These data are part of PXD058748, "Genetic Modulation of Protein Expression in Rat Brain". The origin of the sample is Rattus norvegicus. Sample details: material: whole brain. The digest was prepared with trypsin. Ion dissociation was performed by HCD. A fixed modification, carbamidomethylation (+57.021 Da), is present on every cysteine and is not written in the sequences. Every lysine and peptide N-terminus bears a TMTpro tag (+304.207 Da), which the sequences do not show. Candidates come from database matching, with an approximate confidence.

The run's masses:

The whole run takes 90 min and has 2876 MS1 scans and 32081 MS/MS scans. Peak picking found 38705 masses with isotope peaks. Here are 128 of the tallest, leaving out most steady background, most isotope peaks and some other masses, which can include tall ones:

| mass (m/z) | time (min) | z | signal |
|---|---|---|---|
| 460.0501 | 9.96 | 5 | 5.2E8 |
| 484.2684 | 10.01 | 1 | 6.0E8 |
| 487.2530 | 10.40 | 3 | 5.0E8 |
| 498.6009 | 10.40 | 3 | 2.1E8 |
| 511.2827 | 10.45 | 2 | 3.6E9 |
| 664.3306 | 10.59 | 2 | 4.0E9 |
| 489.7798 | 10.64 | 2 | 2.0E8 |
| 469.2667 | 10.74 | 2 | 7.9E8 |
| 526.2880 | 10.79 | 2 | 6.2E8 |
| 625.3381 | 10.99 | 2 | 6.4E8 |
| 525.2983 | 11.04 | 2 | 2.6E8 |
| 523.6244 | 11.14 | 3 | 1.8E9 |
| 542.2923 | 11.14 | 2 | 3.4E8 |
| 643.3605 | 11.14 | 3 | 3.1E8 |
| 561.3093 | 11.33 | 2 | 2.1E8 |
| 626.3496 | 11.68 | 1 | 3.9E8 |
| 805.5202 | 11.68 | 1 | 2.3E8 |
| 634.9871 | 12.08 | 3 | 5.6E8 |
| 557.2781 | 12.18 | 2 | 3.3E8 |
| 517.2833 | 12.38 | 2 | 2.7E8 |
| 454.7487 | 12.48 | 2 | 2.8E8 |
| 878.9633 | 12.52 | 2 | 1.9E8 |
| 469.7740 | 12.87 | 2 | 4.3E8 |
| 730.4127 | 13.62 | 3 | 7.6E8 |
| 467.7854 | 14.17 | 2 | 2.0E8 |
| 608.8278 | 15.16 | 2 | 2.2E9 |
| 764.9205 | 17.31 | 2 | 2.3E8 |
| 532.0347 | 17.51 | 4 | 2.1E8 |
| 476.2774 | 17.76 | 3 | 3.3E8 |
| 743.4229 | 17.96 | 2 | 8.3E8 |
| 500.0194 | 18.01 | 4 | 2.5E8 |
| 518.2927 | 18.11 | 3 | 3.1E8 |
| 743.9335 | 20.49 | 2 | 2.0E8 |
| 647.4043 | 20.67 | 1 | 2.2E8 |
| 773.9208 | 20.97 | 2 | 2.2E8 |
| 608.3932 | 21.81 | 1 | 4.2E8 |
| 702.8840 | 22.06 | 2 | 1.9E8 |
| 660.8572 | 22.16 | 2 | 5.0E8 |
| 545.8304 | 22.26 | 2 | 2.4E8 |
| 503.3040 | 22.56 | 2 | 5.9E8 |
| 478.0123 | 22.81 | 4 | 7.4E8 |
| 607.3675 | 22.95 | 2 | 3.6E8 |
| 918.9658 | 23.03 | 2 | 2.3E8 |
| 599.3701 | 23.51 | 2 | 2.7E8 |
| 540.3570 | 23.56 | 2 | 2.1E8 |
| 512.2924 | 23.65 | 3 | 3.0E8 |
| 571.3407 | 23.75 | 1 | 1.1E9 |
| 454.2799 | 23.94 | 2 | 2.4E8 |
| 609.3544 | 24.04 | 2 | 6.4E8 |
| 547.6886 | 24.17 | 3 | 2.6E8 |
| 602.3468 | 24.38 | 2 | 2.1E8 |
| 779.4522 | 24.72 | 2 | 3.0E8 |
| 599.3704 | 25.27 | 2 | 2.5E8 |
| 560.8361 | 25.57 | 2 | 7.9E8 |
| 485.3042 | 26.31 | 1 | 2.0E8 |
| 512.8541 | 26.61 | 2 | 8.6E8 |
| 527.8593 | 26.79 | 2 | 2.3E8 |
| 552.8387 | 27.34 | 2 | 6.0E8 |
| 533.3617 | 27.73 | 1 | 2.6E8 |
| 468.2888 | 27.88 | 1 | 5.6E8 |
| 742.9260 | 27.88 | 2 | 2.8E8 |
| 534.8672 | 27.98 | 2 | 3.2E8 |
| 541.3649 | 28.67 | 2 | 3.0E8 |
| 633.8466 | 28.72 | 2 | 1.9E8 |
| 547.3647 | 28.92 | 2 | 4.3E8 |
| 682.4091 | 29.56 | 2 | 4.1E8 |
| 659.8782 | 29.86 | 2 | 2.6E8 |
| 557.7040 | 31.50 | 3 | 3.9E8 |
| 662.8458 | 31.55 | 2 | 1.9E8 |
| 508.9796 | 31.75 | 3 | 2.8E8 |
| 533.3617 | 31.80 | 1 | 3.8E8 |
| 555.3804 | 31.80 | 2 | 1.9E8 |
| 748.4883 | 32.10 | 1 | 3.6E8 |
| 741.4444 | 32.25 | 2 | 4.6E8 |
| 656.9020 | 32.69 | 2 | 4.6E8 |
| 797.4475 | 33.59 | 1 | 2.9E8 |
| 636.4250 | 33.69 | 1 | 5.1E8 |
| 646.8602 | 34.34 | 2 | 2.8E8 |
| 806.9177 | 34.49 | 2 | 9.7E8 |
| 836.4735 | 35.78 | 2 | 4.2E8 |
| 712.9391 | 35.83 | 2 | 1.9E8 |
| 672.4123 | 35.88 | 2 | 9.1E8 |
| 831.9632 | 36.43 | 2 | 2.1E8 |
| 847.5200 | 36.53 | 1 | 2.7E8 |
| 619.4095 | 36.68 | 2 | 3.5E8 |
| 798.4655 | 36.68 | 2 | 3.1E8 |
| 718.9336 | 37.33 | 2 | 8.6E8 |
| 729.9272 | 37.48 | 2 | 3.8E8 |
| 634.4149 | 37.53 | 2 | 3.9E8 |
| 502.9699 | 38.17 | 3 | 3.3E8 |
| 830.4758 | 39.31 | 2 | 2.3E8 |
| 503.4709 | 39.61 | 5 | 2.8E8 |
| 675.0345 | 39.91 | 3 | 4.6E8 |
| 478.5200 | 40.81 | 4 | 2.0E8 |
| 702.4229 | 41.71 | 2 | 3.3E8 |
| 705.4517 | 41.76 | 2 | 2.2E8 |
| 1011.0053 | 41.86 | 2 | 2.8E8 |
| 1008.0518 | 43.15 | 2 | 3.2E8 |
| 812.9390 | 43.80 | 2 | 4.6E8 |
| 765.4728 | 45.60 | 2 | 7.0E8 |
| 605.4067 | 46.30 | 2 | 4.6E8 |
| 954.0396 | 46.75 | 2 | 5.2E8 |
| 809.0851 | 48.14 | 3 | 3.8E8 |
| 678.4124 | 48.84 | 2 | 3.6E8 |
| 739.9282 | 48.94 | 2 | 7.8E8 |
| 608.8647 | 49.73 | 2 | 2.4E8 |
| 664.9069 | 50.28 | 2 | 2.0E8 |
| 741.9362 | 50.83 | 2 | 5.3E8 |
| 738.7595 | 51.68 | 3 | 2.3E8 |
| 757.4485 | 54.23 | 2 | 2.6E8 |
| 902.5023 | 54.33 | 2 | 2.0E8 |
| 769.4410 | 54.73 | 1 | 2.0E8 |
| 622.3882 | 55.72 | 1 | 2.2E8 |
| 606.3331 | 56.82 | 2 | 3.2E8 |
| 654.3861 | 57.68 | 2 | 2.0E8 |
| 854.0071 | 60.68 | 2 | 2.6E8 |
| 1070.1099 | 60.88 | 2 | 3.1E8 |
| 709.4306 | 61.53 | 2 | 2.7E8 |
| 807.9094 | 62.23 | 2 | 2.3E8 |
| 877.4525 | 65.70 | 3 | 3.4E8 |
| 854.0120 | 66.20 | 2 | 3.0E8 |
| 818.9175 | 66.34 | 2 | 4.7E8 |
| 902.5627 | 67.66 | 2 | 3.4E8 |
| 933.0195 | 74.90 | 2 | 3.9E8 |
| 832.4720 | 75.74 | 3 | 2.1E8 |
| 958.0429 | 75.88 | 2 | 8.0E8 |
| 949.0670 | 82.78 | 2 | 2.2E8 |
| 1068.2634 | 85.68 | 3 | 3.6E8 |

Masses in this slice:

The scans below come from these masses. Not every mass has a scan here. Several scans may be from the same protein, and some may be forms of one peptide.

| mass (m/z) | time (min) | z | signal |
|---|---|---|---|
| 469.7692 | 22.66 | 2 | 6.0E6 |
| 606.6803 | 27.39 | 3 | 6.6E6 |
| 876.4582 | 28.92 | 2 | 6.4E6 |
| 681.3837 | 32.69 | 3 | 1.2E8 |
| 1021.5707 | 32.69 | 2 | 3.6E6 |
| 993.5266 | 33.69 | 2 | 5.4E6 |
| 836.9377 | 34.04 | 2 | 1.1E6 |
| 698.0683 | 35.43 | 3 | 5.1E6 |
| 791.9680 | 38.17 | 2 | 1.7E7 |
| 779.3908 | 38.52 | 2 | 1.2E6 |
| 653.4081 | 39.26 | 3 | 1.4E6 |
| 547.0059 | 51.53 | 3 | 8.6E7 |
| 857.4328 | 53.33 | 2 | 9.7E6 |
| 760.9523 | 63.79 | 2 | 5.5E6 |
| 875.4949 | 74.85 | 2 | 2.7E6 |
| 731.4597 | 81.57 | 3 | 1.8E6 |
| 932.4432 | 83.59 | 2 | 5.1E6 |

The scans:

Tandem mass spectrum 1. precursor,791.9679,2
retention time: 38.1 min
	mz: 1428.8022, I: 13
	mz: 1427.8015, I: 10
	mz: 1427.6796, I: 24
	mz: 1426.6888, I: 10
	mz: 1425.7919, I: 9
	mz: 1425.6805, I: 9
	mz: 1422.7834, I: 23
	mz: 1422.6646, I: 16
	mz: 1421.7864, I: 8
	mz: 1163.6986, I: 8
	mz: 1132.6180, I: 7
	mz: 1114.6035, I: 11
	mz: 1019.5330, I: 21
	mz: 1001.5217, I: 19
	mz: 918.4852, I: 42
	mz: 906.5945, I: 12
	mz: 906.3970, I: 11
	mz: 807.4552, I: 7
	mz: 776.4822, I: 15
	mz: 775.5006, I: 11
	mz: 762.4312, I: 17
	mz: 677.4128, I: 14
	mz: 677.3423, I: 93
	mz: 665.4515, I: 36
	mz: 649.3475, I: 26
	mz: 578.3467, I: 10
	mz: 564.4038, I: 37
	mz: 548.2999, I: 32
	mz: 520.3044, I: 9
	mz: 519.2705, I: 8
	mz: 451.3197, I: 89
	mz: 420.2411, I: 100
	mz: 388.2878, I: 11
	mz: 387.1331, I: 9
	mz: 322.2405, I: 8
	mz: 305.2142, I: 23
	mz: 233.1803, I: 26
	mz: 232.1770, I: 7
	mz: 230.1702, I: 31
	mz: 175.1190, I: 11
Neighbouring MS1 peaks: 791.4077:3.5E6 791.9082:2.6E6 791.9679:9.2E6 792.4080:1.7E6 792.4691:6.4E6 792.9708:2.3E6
Candidate sequences:
  DQEIQTLK - firm
Assigned peaks: [(305.2142, "intact tag"), (420.2411, "b1+"), (451.3197, "y1+"), (520.3044, "a2+"), (548.2999, "b2+"), (564.4038, "y2+"), (649.3475, "a3+"), (665.4515, "y3+"), (677.3423, "b3+"), (775.5006, "y4-H2O+"), (776.4822, "y4-NH3+"), (906.5945, "y5+"), (918.4852, "b5+"), (1001.5217, "b6-H2O+"), (1019.5330, "b6+"), (1114.6035, "b7-H2O+"), (1132.6180, "b7+"), (1163.6986, "y7+")]

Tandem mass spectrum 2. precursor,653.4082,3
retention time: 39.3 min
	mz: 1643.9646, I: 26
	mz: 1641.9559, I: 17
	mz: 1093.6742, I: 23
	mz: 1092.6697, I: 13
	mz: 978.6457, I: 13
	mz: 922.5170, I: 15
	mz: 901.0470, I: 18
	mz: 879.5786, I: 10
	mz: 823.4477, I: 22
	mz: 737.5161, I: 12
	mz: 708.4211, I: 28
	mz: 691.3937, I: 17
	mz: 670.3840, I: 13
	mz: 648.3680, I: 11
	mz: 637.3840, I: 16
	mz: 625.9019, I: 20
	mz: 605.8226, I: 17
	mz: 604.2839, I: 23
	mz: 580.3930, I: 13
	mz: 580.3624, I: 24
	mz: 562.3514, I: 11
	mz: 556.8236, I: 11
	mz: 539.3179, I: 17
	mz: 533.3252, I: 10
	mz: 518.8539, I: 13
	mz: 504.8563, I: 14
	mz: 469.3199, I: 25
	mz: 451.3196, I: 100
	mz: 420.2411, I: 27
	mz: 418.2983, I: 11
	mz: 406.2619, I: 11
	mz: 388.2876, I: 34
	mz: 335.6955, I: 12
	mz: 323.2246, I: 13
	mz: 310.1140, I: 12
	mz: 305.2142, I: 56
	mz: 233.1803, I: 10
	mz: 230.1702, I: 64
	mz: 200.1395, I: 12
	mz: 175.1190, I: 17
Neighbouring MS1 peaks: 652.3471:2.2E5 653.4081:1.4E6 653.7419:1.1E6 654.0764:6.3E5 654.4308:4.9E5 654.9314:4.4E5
Candidate sequences:
  KLSVVDQEK - firm
Assigned peaks: [(305.2142, "intact tag"), (451.3196, "y1+"), (469.3199, "b3++"), (518.8539, "b4++"), (562.3514, "y2-H2O+"), (580.3624, "y2+"), (625.9019, "b6++"), (691.3937, "y3-NH3+"), (708.4211, "y3+"), (737.5161, "b1+"), (823.4477, "y4+"), (922.5170, "y5+")]

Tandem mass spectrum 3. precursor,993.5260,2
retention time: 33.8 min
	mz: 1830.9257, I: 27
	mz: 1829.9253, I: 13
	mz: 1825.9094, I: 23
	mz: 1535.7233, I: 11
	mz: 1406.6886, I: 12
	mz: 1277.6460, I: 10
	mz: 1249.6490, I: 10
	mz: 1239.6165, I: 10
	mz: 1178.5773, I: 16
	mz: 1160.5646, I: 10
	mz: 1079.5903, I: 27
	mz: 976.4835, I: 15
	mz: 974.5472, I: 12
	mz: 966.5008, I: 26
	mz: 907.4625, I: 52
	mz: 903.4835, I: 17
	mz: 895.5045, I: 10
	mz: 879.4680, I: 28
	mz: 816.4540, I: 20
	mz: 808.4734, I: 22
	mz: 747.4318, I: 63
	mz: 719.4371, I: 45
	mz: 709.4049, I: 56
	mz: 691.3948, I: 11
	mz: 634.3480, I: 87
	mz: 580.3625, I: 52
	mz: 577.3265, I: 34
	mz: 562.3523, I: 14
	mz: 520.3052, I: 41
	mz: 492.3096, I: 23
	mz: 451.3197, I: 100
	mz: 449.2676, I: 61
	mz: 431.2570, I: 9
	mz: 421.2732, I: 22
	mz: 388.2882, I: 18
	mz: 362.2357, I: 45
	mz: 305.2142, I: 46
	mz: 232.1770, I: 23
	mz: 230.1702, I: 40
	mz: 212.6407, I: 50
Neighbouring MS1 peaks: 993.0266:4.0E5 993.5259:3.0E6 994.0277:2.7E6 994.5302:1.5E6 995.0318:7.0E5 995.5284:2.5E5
Candidate sequences:
  GSAGGLCSPSVEEK - firm
Assigned peaks: [(305.2142, "intact tag"), (362.2357, "b1+"), (421.2732, "a2+"), (431.2570, "b2-H2O+"), (449.2676, "b2+"), (451.3197, "y1+"), (492.3096, "a3+"), (520.3052, "b3+"), (562.3523, "y2-H2O+"), (577.3265, "b4+"), (580.3625, "y2+"), (634.3480, "b5+"), (691.3948, "y3-H2O+"), (709.4049, "y3+"), (719.4371, "a6+"), (747.4318, "b6+"), (808.4734, "y4+"), (879.4680, "a7+"), (895.5045, "y5+"), (907.4625, "b7+"), (974.5472, "y6-H2O+"), (976.4835, "b8-H2O+"), (1079.5903, "y7+"), (1160.5646, "b10-H2O+"), (1178.5773, "b10+"), (1239.6165, "y8+"), (1249.6490, "a11+"), (1277.6460, "b11+"), (1406.6886, "b12+"), (1535.7233, "b13+")]

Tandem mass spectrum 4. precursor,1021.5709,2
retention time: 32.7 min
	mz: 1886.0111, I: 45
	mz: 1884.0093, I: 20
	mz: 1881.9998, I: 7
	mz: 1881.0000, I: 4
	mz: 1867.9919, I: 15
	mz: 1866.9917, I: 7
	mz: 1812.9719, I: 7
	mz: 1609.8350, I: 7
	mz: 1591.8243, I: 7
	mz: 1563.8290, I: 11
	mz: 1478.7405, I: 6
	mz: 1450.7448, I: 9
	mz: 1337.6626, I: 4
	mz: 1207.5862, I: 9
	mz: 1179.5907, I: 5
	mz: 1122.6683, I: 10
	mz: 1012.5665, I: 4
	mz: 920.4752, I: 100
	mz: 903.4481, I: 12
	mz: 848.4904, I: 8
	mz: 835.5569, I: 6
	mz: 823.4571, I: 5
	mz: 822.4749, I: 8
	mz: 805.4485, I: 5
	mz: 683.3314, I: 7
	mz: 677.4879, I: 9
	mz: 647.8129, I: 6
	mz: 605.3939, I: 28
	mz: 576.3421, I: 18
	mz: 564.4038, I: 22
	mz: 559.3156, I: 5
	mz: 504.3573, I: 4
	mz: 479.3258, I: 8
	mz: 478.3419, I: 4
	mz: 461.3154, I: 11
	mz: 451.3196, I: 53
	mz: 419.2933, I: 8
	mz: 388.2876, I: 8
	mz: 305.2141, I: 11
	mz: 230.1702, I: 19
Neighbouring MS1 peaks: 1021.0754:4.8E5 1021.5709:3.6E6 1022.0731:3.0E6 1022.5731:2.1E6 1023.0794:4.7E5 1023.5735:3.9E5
Candidate sequences:
  RDTAGDASESALLK - firm
Assigned peaks: [(305.2141, "intact tag"), (451.3196, "y1+"), (461.3154, "b1+"), (559.3156, "b2-NH3+"), (564.4038, "y2+"), (576.3421, "b2+"), (647.8129, "b10++"), (677.4879, "y3+"), (683.3314, "b11++"), (805.4485, "b5+"), (835.5569, "y5+"), (903.4481, "b6-NH3+"), (920.4752, "b6+"), (1012.5665, "p-H2O++"), (1122.6683, "y8+"), (1179.5907, "a9+"), (1207.5862, "b9+"), (1450.7448, "a12+"), (1478.7405, "b12+"), (1563.8290, "y13-H2O+"), (1591.8243, "b13+")]

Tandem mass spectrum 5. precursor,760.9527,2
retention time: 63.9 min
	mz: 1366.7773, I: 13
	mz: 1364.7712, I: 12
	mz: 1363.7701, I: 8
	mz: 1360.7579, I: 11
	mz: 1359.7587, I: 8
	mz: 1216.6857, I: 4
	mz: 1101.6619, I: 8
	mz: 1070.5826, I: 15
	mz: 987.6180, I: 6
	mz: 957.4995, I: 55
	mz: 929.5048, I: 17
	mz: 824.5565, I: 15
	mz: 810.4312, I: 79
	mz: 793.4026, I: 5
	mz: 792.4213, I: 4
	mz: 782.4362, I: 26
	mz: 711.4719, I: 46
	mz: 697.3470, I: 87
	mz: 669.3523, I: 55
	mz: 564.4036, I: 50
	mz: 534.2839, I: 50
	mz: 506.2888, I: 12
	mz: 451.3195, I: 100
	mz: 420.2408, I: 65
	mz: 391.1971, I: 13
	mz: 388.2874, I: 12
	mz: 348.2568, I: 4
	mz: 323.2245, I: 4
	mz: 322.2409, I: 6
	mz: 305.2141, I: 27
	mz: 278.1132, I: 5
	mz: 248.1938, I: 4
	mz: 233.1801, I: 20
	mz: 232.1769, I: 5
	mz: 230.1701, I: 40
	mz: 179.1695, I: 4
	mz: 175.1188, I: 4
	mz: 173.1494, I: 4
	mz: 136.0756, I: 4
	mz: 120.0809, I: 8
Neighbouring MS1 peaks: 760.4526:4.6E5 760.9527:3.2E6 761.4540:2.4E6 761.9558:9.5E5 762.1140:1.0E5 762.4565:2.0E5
Candidate sequences:
  DNYLFLK - firm
Assigned peaks: [(120.0809, "imm F"), (136.0756, "imm Y"), (278.1132, "internal-NY"), (305.2141, "intact tag"), (391.1971, "internal-NYL"), (420.2408, "b1+"), (451.3195, "y1+"), (506.2888, "a2+"), (534.2839, "b2+"), (564.4036, "y2+"), (669.3523, "a3+"), (697.3470, "b3+"), (711.4719, "y3+"), (782.4362, "a4+"), (792.4213, "b4-H2O+"), (793.4026, "b4-NH3+"), (810.4312, "b4+"), (824.5565, "y4+"), (929.5048, "a5+"), (957.4995, "b5+"), (987.6180, "y5+"), (1070.5826, "b6+"), (1101.6619, "y6+")]

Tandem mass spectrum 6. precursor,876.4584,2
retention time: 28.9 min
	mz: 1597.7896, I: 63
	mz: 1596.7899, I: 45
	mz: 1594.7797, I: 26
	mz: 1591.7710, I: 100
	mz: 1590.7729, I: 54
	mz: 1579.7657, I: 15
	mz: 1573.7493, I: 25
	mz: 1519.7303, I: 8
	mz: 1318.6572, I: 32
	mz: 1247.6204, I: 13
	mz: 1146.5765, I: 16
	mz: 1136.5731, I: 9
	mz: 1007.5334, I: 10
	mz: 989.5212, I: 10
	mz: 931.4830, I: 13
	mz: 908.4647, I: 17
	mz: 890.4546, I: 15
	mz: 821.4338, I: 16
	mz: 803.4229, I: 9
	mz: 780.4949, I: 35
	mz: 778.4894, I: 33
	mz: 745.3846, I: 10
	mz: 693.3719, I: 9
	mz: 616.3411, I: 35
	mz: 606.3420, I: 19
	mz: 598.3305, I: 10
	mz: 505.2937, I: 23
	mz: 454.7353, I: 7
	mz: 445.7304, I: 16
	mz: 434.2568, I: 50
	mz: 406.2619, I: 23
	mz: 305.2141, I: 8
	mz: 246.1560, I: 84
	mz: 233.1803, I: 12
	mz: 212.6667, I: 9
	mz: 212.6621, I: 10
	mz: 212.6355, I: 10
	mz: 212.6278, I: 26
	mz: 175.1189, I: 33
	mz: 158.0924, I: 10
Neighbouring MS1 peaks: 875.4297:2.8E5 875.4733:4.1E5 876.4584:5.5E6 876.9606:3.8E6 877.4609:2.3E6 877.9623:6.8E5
Candidate sequences:
  EATSQSVEQLEAR - firm
Assigned peaks: [(158.0924, "y1-NH3+"), (175.1189, "y1+"), (246.1560, "y2+"), (305.2141, "intact tag"), (406.2619, "a1+"), (434.2568, "b1+"), (505.2937, "b2+"), (598.3305, "y5-H2O+"), (606.3420, "b3+"), (616.3411, "y5+"), (693.3719, "b4+"), (745.3846, "y6+"), (803.4229, "b5-H2O+"), (821.4338, "b5+"), (890.4546, "b6-H2O+"), (908.4647, "b6+"), (931.4830, "y8+"), (989.5212, "b7-H2O+"), (1007.5334, "b7+"), (1136.5731, "b8+"), (1146.5765, "y10+"), (1247.6204, "y11+"), (1318.6572, "y12+")]

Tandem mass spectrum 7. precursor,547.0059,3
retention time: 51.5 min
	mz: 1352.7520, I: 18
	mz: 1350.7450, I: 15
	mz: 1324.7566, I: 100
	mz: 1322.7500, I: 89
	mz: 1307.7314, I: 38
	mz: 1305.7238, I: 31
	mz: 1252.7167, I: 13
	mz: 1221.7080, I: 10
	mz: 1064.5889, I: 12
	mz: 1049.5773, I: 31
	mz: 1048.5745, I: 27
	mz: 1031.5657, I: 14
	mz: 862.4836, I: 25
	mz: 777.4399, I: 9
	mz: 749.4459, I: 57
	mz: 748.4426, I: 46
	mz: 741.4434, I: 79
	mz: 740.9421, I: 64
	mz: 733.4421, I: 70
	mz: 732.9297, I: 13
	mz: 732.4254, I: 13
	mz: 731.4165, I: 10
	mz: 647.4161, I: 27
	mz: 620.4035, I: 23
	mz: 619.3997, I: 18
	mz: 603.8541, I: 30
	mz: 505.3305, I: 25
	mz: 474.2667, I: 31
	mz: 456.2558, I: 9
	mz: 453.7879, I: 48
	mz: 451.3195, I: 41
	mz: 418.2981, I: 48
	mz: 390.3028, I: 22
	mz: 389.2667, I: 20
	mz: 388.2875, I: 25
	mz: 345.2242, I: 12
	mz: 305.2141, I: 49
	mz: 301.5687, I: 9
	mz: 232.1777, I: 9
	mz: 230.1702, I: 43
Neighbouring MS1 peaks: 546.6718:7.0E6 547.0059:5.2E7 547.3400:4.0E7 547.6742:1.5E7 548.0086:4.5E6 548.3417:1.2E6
Candidate sequences:
  LSLDELGRK - firm
Assigned peaks: [(305.2141, "intact tag"), (389.2667, "y4++"), (390.3028, "a1+"), (418.2981, "b1+"), (451.3195, "y1+"), (453.7879, "y5++"), (456.2558, "internal-ELGR"), (505.3305, "b2+"), (647.4161, "y3-NH3+"), (733.4421, "b4+"), (862.4836, "b5+"), (1221.7080, "y8+")]

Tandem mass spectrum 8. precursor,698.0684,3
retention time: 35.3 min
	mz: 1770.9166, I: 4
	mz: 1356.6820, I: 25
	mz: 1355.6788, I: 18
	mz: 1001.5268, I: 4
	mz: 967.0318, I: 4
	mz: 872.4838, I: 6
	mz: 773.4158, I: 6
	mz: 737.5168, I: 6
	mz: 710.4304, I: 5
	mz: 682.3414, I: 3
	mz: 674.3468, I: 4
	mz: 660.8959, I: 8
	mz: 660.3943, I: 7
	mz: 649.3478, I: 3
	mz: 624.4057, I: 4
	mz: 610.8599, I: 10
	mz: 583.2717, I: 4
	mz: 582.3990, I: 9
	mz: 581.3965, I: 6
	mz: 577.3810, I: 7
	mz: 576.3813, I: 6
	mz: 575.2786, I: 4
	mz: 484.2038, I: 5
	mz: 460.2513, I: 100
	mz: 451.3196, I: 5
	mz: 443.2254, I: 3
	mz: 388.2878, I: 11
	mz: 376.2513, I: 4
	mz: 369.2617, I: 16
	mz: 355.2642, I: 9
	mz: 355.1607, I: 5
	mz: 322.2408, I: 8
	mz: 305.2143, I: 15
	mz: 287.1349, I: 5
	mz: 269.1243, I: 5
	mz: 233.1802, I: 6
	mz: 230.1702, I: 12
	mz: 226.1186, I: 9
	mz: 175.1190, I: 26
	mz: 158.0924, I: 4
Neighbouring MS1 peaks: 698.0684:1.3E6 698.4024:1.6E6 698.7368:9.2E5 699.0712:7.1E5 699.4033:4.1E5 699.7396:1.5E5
Candidate sequences:
  KPQEEVVVDGVER - firm
Assigned peaks: [(158.0924, "y1-NH3+"), (175.1190, "y1+"), (226.1186, "internal-PQ"), (287.1349, "y2-NH3+"), (305.2143, "intact tag"), (355.1607, "internal-PQE"), (369.2617, "b1++"), (443.2254, "y4-NH3+"), (460.2513, "y4+"), (484.2038, "internal-PQEE"), (575.2786, "y5+"), (583.2717, "internal-PQEEV"), (610.8599, "b5++"), (660.3943, "b6++"), (660.8959, "b6++ iso1"), (674.3468, "y6+"), (682.3414, "internal-PQEEVV"), (737.5168, "b1+"), (773.4158, "y7+"), (872.4838, "y8+"), (1001.5268, "y9+"), (1355.6788, "y12+"), (1356.6820, "y12+ iso1")]

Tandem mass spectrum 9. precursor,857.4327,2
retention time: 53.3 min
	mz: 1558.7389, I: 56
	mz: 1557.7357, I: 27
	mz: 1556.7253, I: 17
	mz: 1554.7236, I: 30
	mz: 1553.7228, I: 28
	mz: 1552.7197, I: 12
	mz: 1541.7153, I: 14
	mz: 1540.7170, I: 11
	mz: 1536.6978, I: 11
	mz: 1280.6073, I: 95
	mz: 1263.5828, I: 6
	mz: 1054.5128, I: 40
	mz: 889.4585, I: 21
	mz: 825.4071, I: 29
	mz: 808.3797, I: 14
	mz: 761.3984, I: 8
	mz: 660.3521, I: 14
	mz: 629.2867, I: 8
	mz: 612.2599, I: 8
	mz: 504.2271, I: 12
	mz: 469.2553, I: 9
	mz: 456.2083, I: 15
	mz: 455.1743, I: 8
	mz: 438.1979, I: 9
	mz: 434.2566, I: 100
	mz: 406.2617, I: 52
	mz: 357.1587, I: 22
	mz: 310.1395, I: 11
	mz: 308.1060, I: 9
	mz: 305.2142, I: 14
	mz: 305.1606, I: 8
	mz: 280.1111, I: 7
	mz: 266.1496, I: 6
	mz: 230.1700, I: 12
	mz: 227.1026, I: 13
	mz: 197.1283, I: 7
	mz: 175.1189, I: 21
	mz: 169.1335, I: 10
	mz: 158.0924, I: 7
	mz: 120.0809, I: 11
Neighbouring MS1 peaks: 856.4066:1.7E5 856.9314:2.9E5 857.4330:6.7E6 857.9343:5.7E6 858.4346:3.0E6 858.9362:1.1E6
Candidate sequences:
  EPETQPVCFFR - firm
Assigned peaks: [(120.0809, "imm F"), (158.0924, "y1-NH3+"), (169.1335, "internal-PV-CO"), (175.1189, "y1+"), (197.1283, "internal-PV"), (227.1026, "internal-PE"), (280.1111, "internal-CF-CO"), (305.1606, "y2-NH3+"), (305.2142, "intact tag"), (308.1060, "internal-CF"), (357.1587, "internal-PVC"), (406.2617, "a1+"), (434.2566, "b1+"), (455.1743, "internal-CFF"), (456.2083, "internal-PETQ"), (469.2553, "y3+"), (504.2271, "internal-PVCF"), (612.2599, "y4-NH3+"), (629.2867, "y4+"), (660.3521, "b3+"), (761.3984, "b4+"), (808.3797, "y6-NH3+"), (825.4071, "y6+"), (889.4585, "b5+"), (1054.5128, "y8+"), (1263.5828, "y10-NH3+"), (1280.6073, "y10+")]

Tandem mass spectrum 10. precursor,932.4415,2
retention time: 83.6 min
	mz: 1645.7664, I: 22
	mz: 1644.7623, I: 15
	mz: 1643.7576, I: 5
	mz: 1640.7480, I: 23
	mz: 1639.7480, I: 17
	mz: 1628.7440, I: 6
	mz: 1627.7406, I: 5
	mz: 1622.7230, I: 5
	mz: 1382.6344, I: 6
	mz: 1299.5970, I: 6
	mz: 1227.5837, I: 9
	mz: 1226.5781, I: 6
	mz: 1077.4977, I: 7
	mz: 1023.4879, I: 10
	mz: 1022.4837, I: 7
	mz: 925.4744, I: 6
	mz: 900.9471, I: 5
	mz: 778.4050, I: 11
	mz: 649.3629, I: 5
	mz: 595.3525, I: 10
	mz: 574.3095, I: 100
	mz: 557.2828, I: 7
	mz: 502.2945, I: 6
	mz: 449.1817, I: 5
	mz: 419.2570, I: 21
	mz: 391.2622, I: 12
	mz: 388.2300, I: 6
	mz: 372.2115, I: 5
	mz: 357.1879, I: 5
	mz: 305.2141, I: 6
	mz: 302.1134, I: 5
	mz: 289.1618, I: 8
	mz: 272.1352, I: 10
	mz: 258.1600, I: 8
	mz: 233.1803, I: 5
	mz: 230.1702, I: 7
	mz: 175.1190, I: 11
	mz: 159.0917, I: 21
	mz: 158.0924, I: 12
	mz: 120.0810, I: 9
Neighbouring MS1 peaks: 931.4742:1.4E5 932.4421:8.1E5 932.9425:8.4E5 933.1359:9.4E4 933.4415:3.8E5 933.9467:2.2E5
Candidate sequences:
  NM[Oxidation]FEFWDWVGGR - firm
Assigned peaks: [(120.0810, "imm F"), (158.0924, "y1-NH3+"), (159.0917, "imm W"), (175.1190, "y1+"), (272.1352, "y3-NH3+"), (289.1618, "y3+"), (302.1134, "internal-WD"), (305.2141, "intact tag"), (388.2300, "y4+"), (391.2622, "a1+"), (419.2570, "b1+"), (449.1817, "internal-FWD"), (502.2945, "b2-CH4SO+"), (557.2828, "y5-NH3+"), (574.3095, "y5+"), (649.3629, "b3-CH4SO+"), (778.4050, "b4-CH4SO+"), (925.4744, "b5-CH4SO+"), (1022.4837, "y8+"), (1226.5781, "b7-CH4SO+")]

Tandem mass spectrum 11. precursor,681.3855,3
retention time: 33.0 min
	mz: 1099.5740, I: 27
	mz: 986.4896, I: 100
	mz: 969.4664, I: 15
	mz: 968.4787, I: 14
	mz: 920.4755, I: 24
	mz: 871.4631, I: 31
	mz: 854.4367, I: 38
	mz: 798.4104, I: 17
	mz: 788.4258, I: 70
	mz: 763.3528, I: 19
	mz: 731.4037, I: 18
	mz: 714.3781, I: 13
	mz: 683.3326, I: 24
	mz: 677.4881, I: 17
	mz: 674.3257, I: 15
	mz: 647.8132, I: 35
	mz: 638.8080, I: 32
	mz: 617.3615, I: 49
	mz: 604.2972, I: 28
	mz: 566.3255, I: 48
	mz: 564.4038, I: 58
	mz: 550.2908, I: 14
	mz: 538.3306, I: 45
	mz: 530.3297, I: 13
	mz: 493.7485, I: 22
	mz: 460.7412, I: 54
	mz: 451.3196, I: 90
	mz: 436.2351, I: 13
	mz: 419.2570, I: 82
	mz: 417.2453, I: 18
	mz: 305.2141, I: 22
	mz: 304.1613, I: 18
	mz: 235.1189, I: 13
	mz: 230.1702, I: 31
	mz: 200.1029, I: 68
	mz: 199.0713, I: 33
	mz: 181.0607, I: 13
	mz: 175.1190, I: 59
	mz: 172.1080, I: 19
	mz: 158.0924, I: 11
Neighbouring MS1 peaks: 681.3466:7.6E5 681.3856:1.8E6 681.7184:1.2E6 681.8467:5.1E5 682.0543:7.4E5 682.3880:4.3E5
Same neutral mass as scan 4, at another charge and at about the same time. The peaks in common include that scan's b6+, b10++, b11++, y1+, y2+ and y3+.
Candidate sequences:
  RDTAGDASESALLK - good
Assigned peaks: [(305.2141, "intact tag"), (451.3196, "y1+"), (460.7412, "b6++"), (564.4038, "y2+"), (604.2972, "b9++"), (638.8080, "b10-H2O++"), (647.8132, "b10++"), (674.3257, "b11-H2O++"), (677.4881, "y3+"), (683.3326, "b11++"), (731.4037, "b4-NH3+"), (788.4258, "b5-NH3+"), (920.4755, "b6+")]

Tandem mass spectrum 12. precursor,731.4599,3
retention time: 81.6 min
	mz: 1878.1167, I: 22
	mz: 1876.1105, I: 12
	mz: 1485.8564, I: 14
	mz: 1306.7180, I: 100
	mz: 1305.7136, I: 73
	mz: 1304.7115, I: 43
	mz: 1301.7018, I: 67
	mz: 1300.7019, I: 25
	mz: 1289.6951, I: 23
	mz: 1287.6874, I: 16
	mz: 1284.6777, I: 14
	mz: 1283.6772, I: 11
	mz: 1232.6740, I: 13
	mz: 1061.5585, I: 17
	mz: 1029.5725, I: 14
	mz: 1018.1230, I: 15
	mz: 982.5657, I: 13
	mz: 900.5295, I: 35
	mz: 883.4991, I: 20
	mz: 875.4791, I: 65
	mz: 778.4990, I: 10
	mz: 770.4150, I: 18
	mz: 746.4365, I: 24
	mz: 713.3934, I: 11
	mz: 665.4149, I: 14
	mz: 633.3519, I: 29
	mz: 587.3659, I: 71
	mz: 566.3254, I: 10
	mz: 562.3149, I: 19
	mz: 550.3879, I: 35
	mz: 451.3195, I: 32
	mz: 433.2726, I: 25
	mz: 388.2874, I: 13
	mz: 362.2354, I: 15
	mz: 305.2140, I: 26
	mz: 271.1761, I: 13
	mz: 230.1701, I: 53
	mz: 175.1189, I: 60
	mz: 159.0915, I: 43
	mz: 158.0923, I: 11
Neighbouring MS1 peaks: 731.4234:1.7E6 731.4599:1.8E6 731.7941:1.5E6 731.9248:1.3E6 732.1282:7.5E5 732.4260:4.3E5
Candidate sequences:
  GFGFGLVKLDVK - firm
Assigned peaks: [(305.2140, "intact tag"), (362.2354, "b1+"), (451.3195, "y1+"), (550.3879, "y2+"), (566.3254, "b3+"), (665.4149, "y3+"), (713.3934, "b4+"), (770.4150, "b5+"), (778.4990, "y4+"), (883.4991, "b6+"), (982.5657, "b7+")]
Probable second peptide in the scan: QEALEWLLR [z=2] - y1+ 175.1189, b2+ 562.3149, y4+ 587.3659, b3+ 633.3519, b4+ 746.4365, b5+ 875.4791, y7+ 900.5295, y8+ 1029.5725, b6+ 1061.5585

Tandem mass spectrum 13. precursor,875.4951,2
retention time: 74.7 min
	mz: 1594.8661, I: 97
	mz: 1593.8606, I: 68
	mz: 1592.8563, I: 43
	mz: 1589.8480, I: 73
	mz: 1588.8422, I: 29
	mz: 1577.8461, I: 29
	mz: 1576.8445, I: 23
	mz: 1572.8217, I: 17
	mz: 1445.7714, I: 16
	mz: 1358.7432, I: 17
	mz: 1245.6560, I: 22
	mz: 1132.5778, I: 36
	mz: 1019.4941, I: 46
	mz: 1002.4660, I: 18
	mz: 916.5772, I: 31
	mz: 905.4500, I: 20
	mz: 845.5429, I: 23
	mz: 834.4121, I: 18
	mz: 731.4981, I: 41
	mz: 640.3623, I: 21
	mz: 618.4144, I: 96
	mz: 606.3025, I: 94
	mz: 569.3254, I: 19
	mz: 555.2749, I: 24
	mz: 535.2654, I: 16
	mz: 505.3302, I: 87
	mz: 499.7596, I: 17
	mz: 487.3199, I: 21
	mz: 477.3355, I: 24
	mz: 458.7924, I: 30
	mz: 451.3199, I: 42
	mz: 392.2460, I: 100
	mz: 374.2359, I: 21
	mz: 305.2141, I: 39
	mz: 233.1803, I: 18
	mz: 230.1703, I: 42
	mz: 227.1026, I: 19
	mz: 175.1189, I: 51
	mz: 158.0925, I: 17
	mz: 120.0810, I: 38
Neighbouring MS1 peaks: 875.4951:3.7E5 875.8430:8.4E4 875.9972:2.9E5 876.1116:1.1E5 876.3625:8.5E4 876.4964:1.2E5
Candidate sequences:
  SLLINAVEASCIR - firm
Assigned peaks: [(158.0925, "y1-NH3+"), (175.1189, "y1+"), (305.2141, "intact tag"), (392.2460, "b1+"), (477.3355, "a2+"), (487.3199, "b2-H2O+"), (505.3302, "b2+"), (535.2654, "y4+"), (606.3025, "y5+"), (618.4144, "b3+"), (731.4981, "b4+"), (834.4121, "y7+"), (845.5429, "b5+"), (905.4500, "y8+"), (916.5772, "b6+"), (1002.4660, "y9-NH3+"), (1019.4941, "y9+"), (1132.5778, "y10+"), (1245.6560, "y11+"), (1358.7432, "y12+"), (1445.7714, "b11-NH3+")]

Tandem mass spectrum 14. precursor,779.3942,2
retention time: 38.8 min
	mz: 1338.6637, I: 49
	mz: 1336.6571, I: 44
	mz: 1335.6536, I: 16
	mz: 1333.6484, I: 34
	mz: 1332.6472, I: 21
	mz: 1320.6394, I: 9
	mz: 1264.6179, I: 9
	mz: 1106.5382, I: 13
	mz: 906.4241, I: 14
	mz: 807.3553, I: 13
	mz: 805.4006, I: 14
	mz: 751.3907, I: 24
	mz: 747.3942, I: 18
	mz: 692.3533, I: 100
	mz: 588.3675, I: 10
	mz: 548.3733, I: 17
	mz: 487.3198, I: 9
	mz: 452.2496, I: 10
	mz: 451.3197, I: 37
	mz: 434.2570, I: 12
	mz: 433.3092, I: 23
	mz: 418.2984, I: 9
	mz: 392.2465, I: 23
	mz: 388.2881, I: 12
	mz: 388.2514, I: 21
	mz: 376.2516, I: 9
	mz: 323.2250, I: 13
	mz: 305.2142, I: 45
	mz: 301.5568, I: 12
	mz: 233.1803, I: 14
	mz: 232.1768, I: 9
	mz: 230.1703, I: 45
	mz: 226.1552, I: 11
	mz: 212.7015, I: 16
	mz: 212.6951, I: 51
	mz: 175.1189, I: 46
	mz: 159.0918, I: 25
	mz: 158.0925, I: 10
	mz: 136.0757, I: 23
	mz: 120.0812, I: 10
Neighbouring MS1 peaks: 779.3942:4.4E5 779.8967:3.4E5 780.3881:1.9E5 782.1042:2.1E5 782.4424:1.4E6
Candidate sequences:
  M[Oxidation]VTVSCWAGAR - good
Assigned peaks: [(158.0925, "y1-NH3+"), (159.0918, "imm W"), (175.1189, "y1+"), (305.2142, "intact tag"), (452.2496, "b1+"), (487.3198, "b2-CH4SO+"), (588.3675, "b3-CH4SO+"), (747.3942, "p-CH4SO++"), (807.3553, "y7+"), (906.4241, "y8+"), (1106.5382, "y10+")]

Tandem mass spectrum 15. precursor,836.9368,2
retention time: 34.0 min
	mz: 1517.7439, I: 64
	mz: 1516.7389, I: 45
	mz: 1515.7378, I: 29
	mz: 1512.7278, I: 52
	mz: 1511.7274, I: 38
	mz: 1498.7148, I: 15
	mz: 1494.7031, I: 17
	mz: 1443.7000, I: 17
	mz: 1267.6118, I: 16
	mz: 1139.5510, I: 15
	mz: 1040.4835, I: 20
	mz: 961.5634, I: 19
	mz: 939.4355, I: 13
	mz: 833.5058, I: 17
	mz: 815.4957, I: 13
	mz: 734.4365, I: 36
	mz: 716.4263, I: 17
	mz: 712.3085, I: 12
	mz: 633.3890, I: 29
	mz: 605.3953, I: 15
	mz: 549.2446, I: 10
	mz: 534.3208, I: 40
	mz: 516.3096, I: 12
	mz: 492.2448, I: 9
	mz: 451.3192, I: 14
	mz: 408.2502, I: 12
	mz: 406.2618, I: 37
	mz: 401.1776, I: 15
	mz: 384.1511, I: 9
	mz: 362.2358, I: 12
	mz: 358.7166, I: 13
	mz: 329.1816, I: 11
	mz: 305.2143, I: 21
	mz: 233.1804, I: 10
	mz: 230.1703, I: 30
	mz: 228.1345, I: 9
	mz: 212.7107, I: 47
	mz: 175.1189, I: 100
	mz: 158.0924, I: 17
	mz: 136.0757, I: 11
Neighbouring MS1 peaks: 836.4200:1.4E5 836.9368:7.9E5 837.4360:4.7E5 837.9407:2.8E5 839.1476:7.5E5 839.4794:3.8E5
Candidate sequences:
  TQVTVQYMQDR - firm
Assigned peaks: [(136.0757, "imm Y"), (158.0924, "y1-NH3+"), (175.1189, "y1+"), (228.1345, "internal-QV"), (305.2143, "intact tag"), (329.1816, "internal-QVT"), (401.1776, "y3-NH3+"), (406.2618, "b1+"), (492.2448, "internal-TVQY"), (516.3096, "b2-H2O+"), (534.3208, "b2+"), (549.2446, "y4+"), (605.3953, "a3+"), (633.3890, "b3+"), (712.3085, "y5+"), (716.4263, "b4-H2O+"), (734.4365, "b4+"), (815.4957, "b5-H2O+"), (833.5058, "b5+"), (939.4355, "y7+"), (961.5634, "b6+"), (1040.4835, "y8+"), (1139.5510, "y9+"), (1267.6118, "y10+")]

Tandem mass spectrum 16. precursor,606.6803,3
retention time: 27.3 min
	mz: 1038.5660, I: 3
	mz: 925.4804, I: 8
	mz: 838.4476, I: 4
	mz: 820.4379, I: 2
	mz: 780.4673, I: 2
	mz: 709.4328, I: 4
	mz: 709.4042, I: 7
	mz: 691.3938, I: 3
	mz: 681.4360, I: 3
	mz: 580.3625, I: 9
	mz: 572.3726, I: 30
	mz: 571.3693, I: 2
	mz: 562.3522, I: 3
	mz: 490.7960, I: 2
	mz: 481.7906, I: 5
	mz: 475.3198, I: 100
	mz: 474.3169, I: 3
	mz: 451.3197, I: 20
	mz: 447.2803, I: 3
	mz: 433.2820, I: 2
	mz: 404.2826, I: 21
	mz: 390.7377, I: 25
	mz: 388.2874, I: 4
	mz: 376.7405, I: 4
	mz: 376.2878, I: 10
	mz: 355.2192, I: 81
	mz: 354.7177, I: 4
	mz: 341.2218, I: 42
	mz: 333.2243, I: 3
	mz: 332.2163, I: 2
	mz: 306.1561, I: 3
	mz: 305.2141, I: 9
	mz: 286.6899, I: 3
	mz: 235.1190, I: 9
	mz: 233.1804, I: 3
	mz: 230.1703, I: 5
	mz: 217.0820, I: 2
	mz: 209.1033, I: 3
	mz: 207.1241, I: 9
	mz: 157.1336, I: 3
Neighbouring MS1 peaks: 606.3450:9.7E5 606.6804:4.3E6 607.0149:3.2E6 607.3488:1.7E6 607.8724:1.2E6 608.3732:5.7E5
Candidate sequences:
  VAPHALSEEEK - firm
Assigned peaks: [(207.1241, "internal-PH-CO"), (209.1033, "internal-HA"), (217.0820, "internal-SE"), (235.1190, "internal-PH"), (305.2141, "intact tag"), (306.1561, "internal-APH"), (355.2192, "b4++"), (376.2878, "a1+"), (390.7377, "b5++"), (404.2826, "b1+"), (447.2803, "b6++"), (451.3197, "y1+"), (475.3198, "b2+"), (481.7906, "b7-H2O++"), (490.7960, "b7++"), (562.3522, "y2-H2O+"), (572.3726, "b3+"), (580.3625, "y2+"), (681.4360, "a4+"), (691.3938, "y3-H2O+"), (709.4042, "y3+"), (709.4328, "b4+"), (780.4673, "b5+"), (820.4379, "y4-H2O+"), (838.4476, "y4+"), (925.4804, "y5+"), (1038.5660, "y6+")]

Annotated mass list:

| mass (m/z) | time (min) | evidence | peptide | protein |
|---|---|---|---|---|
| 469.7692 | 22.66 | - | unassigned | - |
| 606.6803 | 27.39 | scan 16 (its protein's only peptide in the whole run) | VAPHALSEEEK | Ipo11 (rests on one peptide) |
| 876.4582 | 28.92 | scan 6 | EATSQSVEQLEAR | Homer3 |
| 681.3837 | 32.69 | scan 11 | RDTAGDASESALLK | Atp1a2 |
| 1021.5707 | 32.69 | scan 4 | RDTAGDASESALLK | Atp1a2 |
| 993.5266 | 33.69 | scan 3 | GSAGGLCSPSVEEK | Bri3bp |
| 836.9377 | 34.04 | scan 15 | TQVTVQYMQDR | S-adenosylmethionine synthase (A6IAC1) |
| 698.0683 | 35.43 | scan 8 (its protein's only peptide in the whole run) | KPQEEVVVDGVER | Gprasp2 (rests on one peptide) |
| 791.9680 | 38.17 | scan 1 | DQEIQTLK | Homer3 |
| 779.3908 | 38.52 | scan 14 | M[Oxidation]VTVSCWAGAR | Icam5 |
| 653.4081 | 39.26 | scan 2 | KLSVVDQEK | Eno3 |
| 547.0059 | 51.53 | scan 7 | LSLDELGRK | Atp1a2 |
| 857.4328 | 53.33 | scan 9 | EPETQPVCFFR | Icam5 |
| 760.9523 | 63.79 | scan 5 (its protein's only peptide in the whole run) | DNYLFLK | Padi2 (rests on one peptide) |
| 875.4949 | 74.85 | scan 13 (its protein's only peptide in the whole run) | SLLINAVEASCIR | Pycr2 (rests on one peptide) |
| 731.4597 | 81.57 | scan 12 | GFGFGLVKLDVK | Vdac2 |
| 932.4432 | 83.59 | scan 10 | NM[Oxidation]FEFWDWVGGR | Gpi |

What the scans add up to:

- Scans 1 and 6: 2 peptides of Homer protein homolog 3 (Homer3, Q9Z2X5). These scans cover residues 248-260 and 265-272 of its 358 residues.
- Scans 4, 7 and 11: 2 peptides of Sodium/potassium-transporting ATPase subunit alpha-2 (Atp1a2, P06686). These scans cover residues 44-52 and 443-456 of its 1020 residues.
- Scans 9 and 14: 2 peptides of Intercellular adhesion molecule 5 (Icam5, D4A435). These scans cover residues 92-102 and 339-349 of its 917 residues.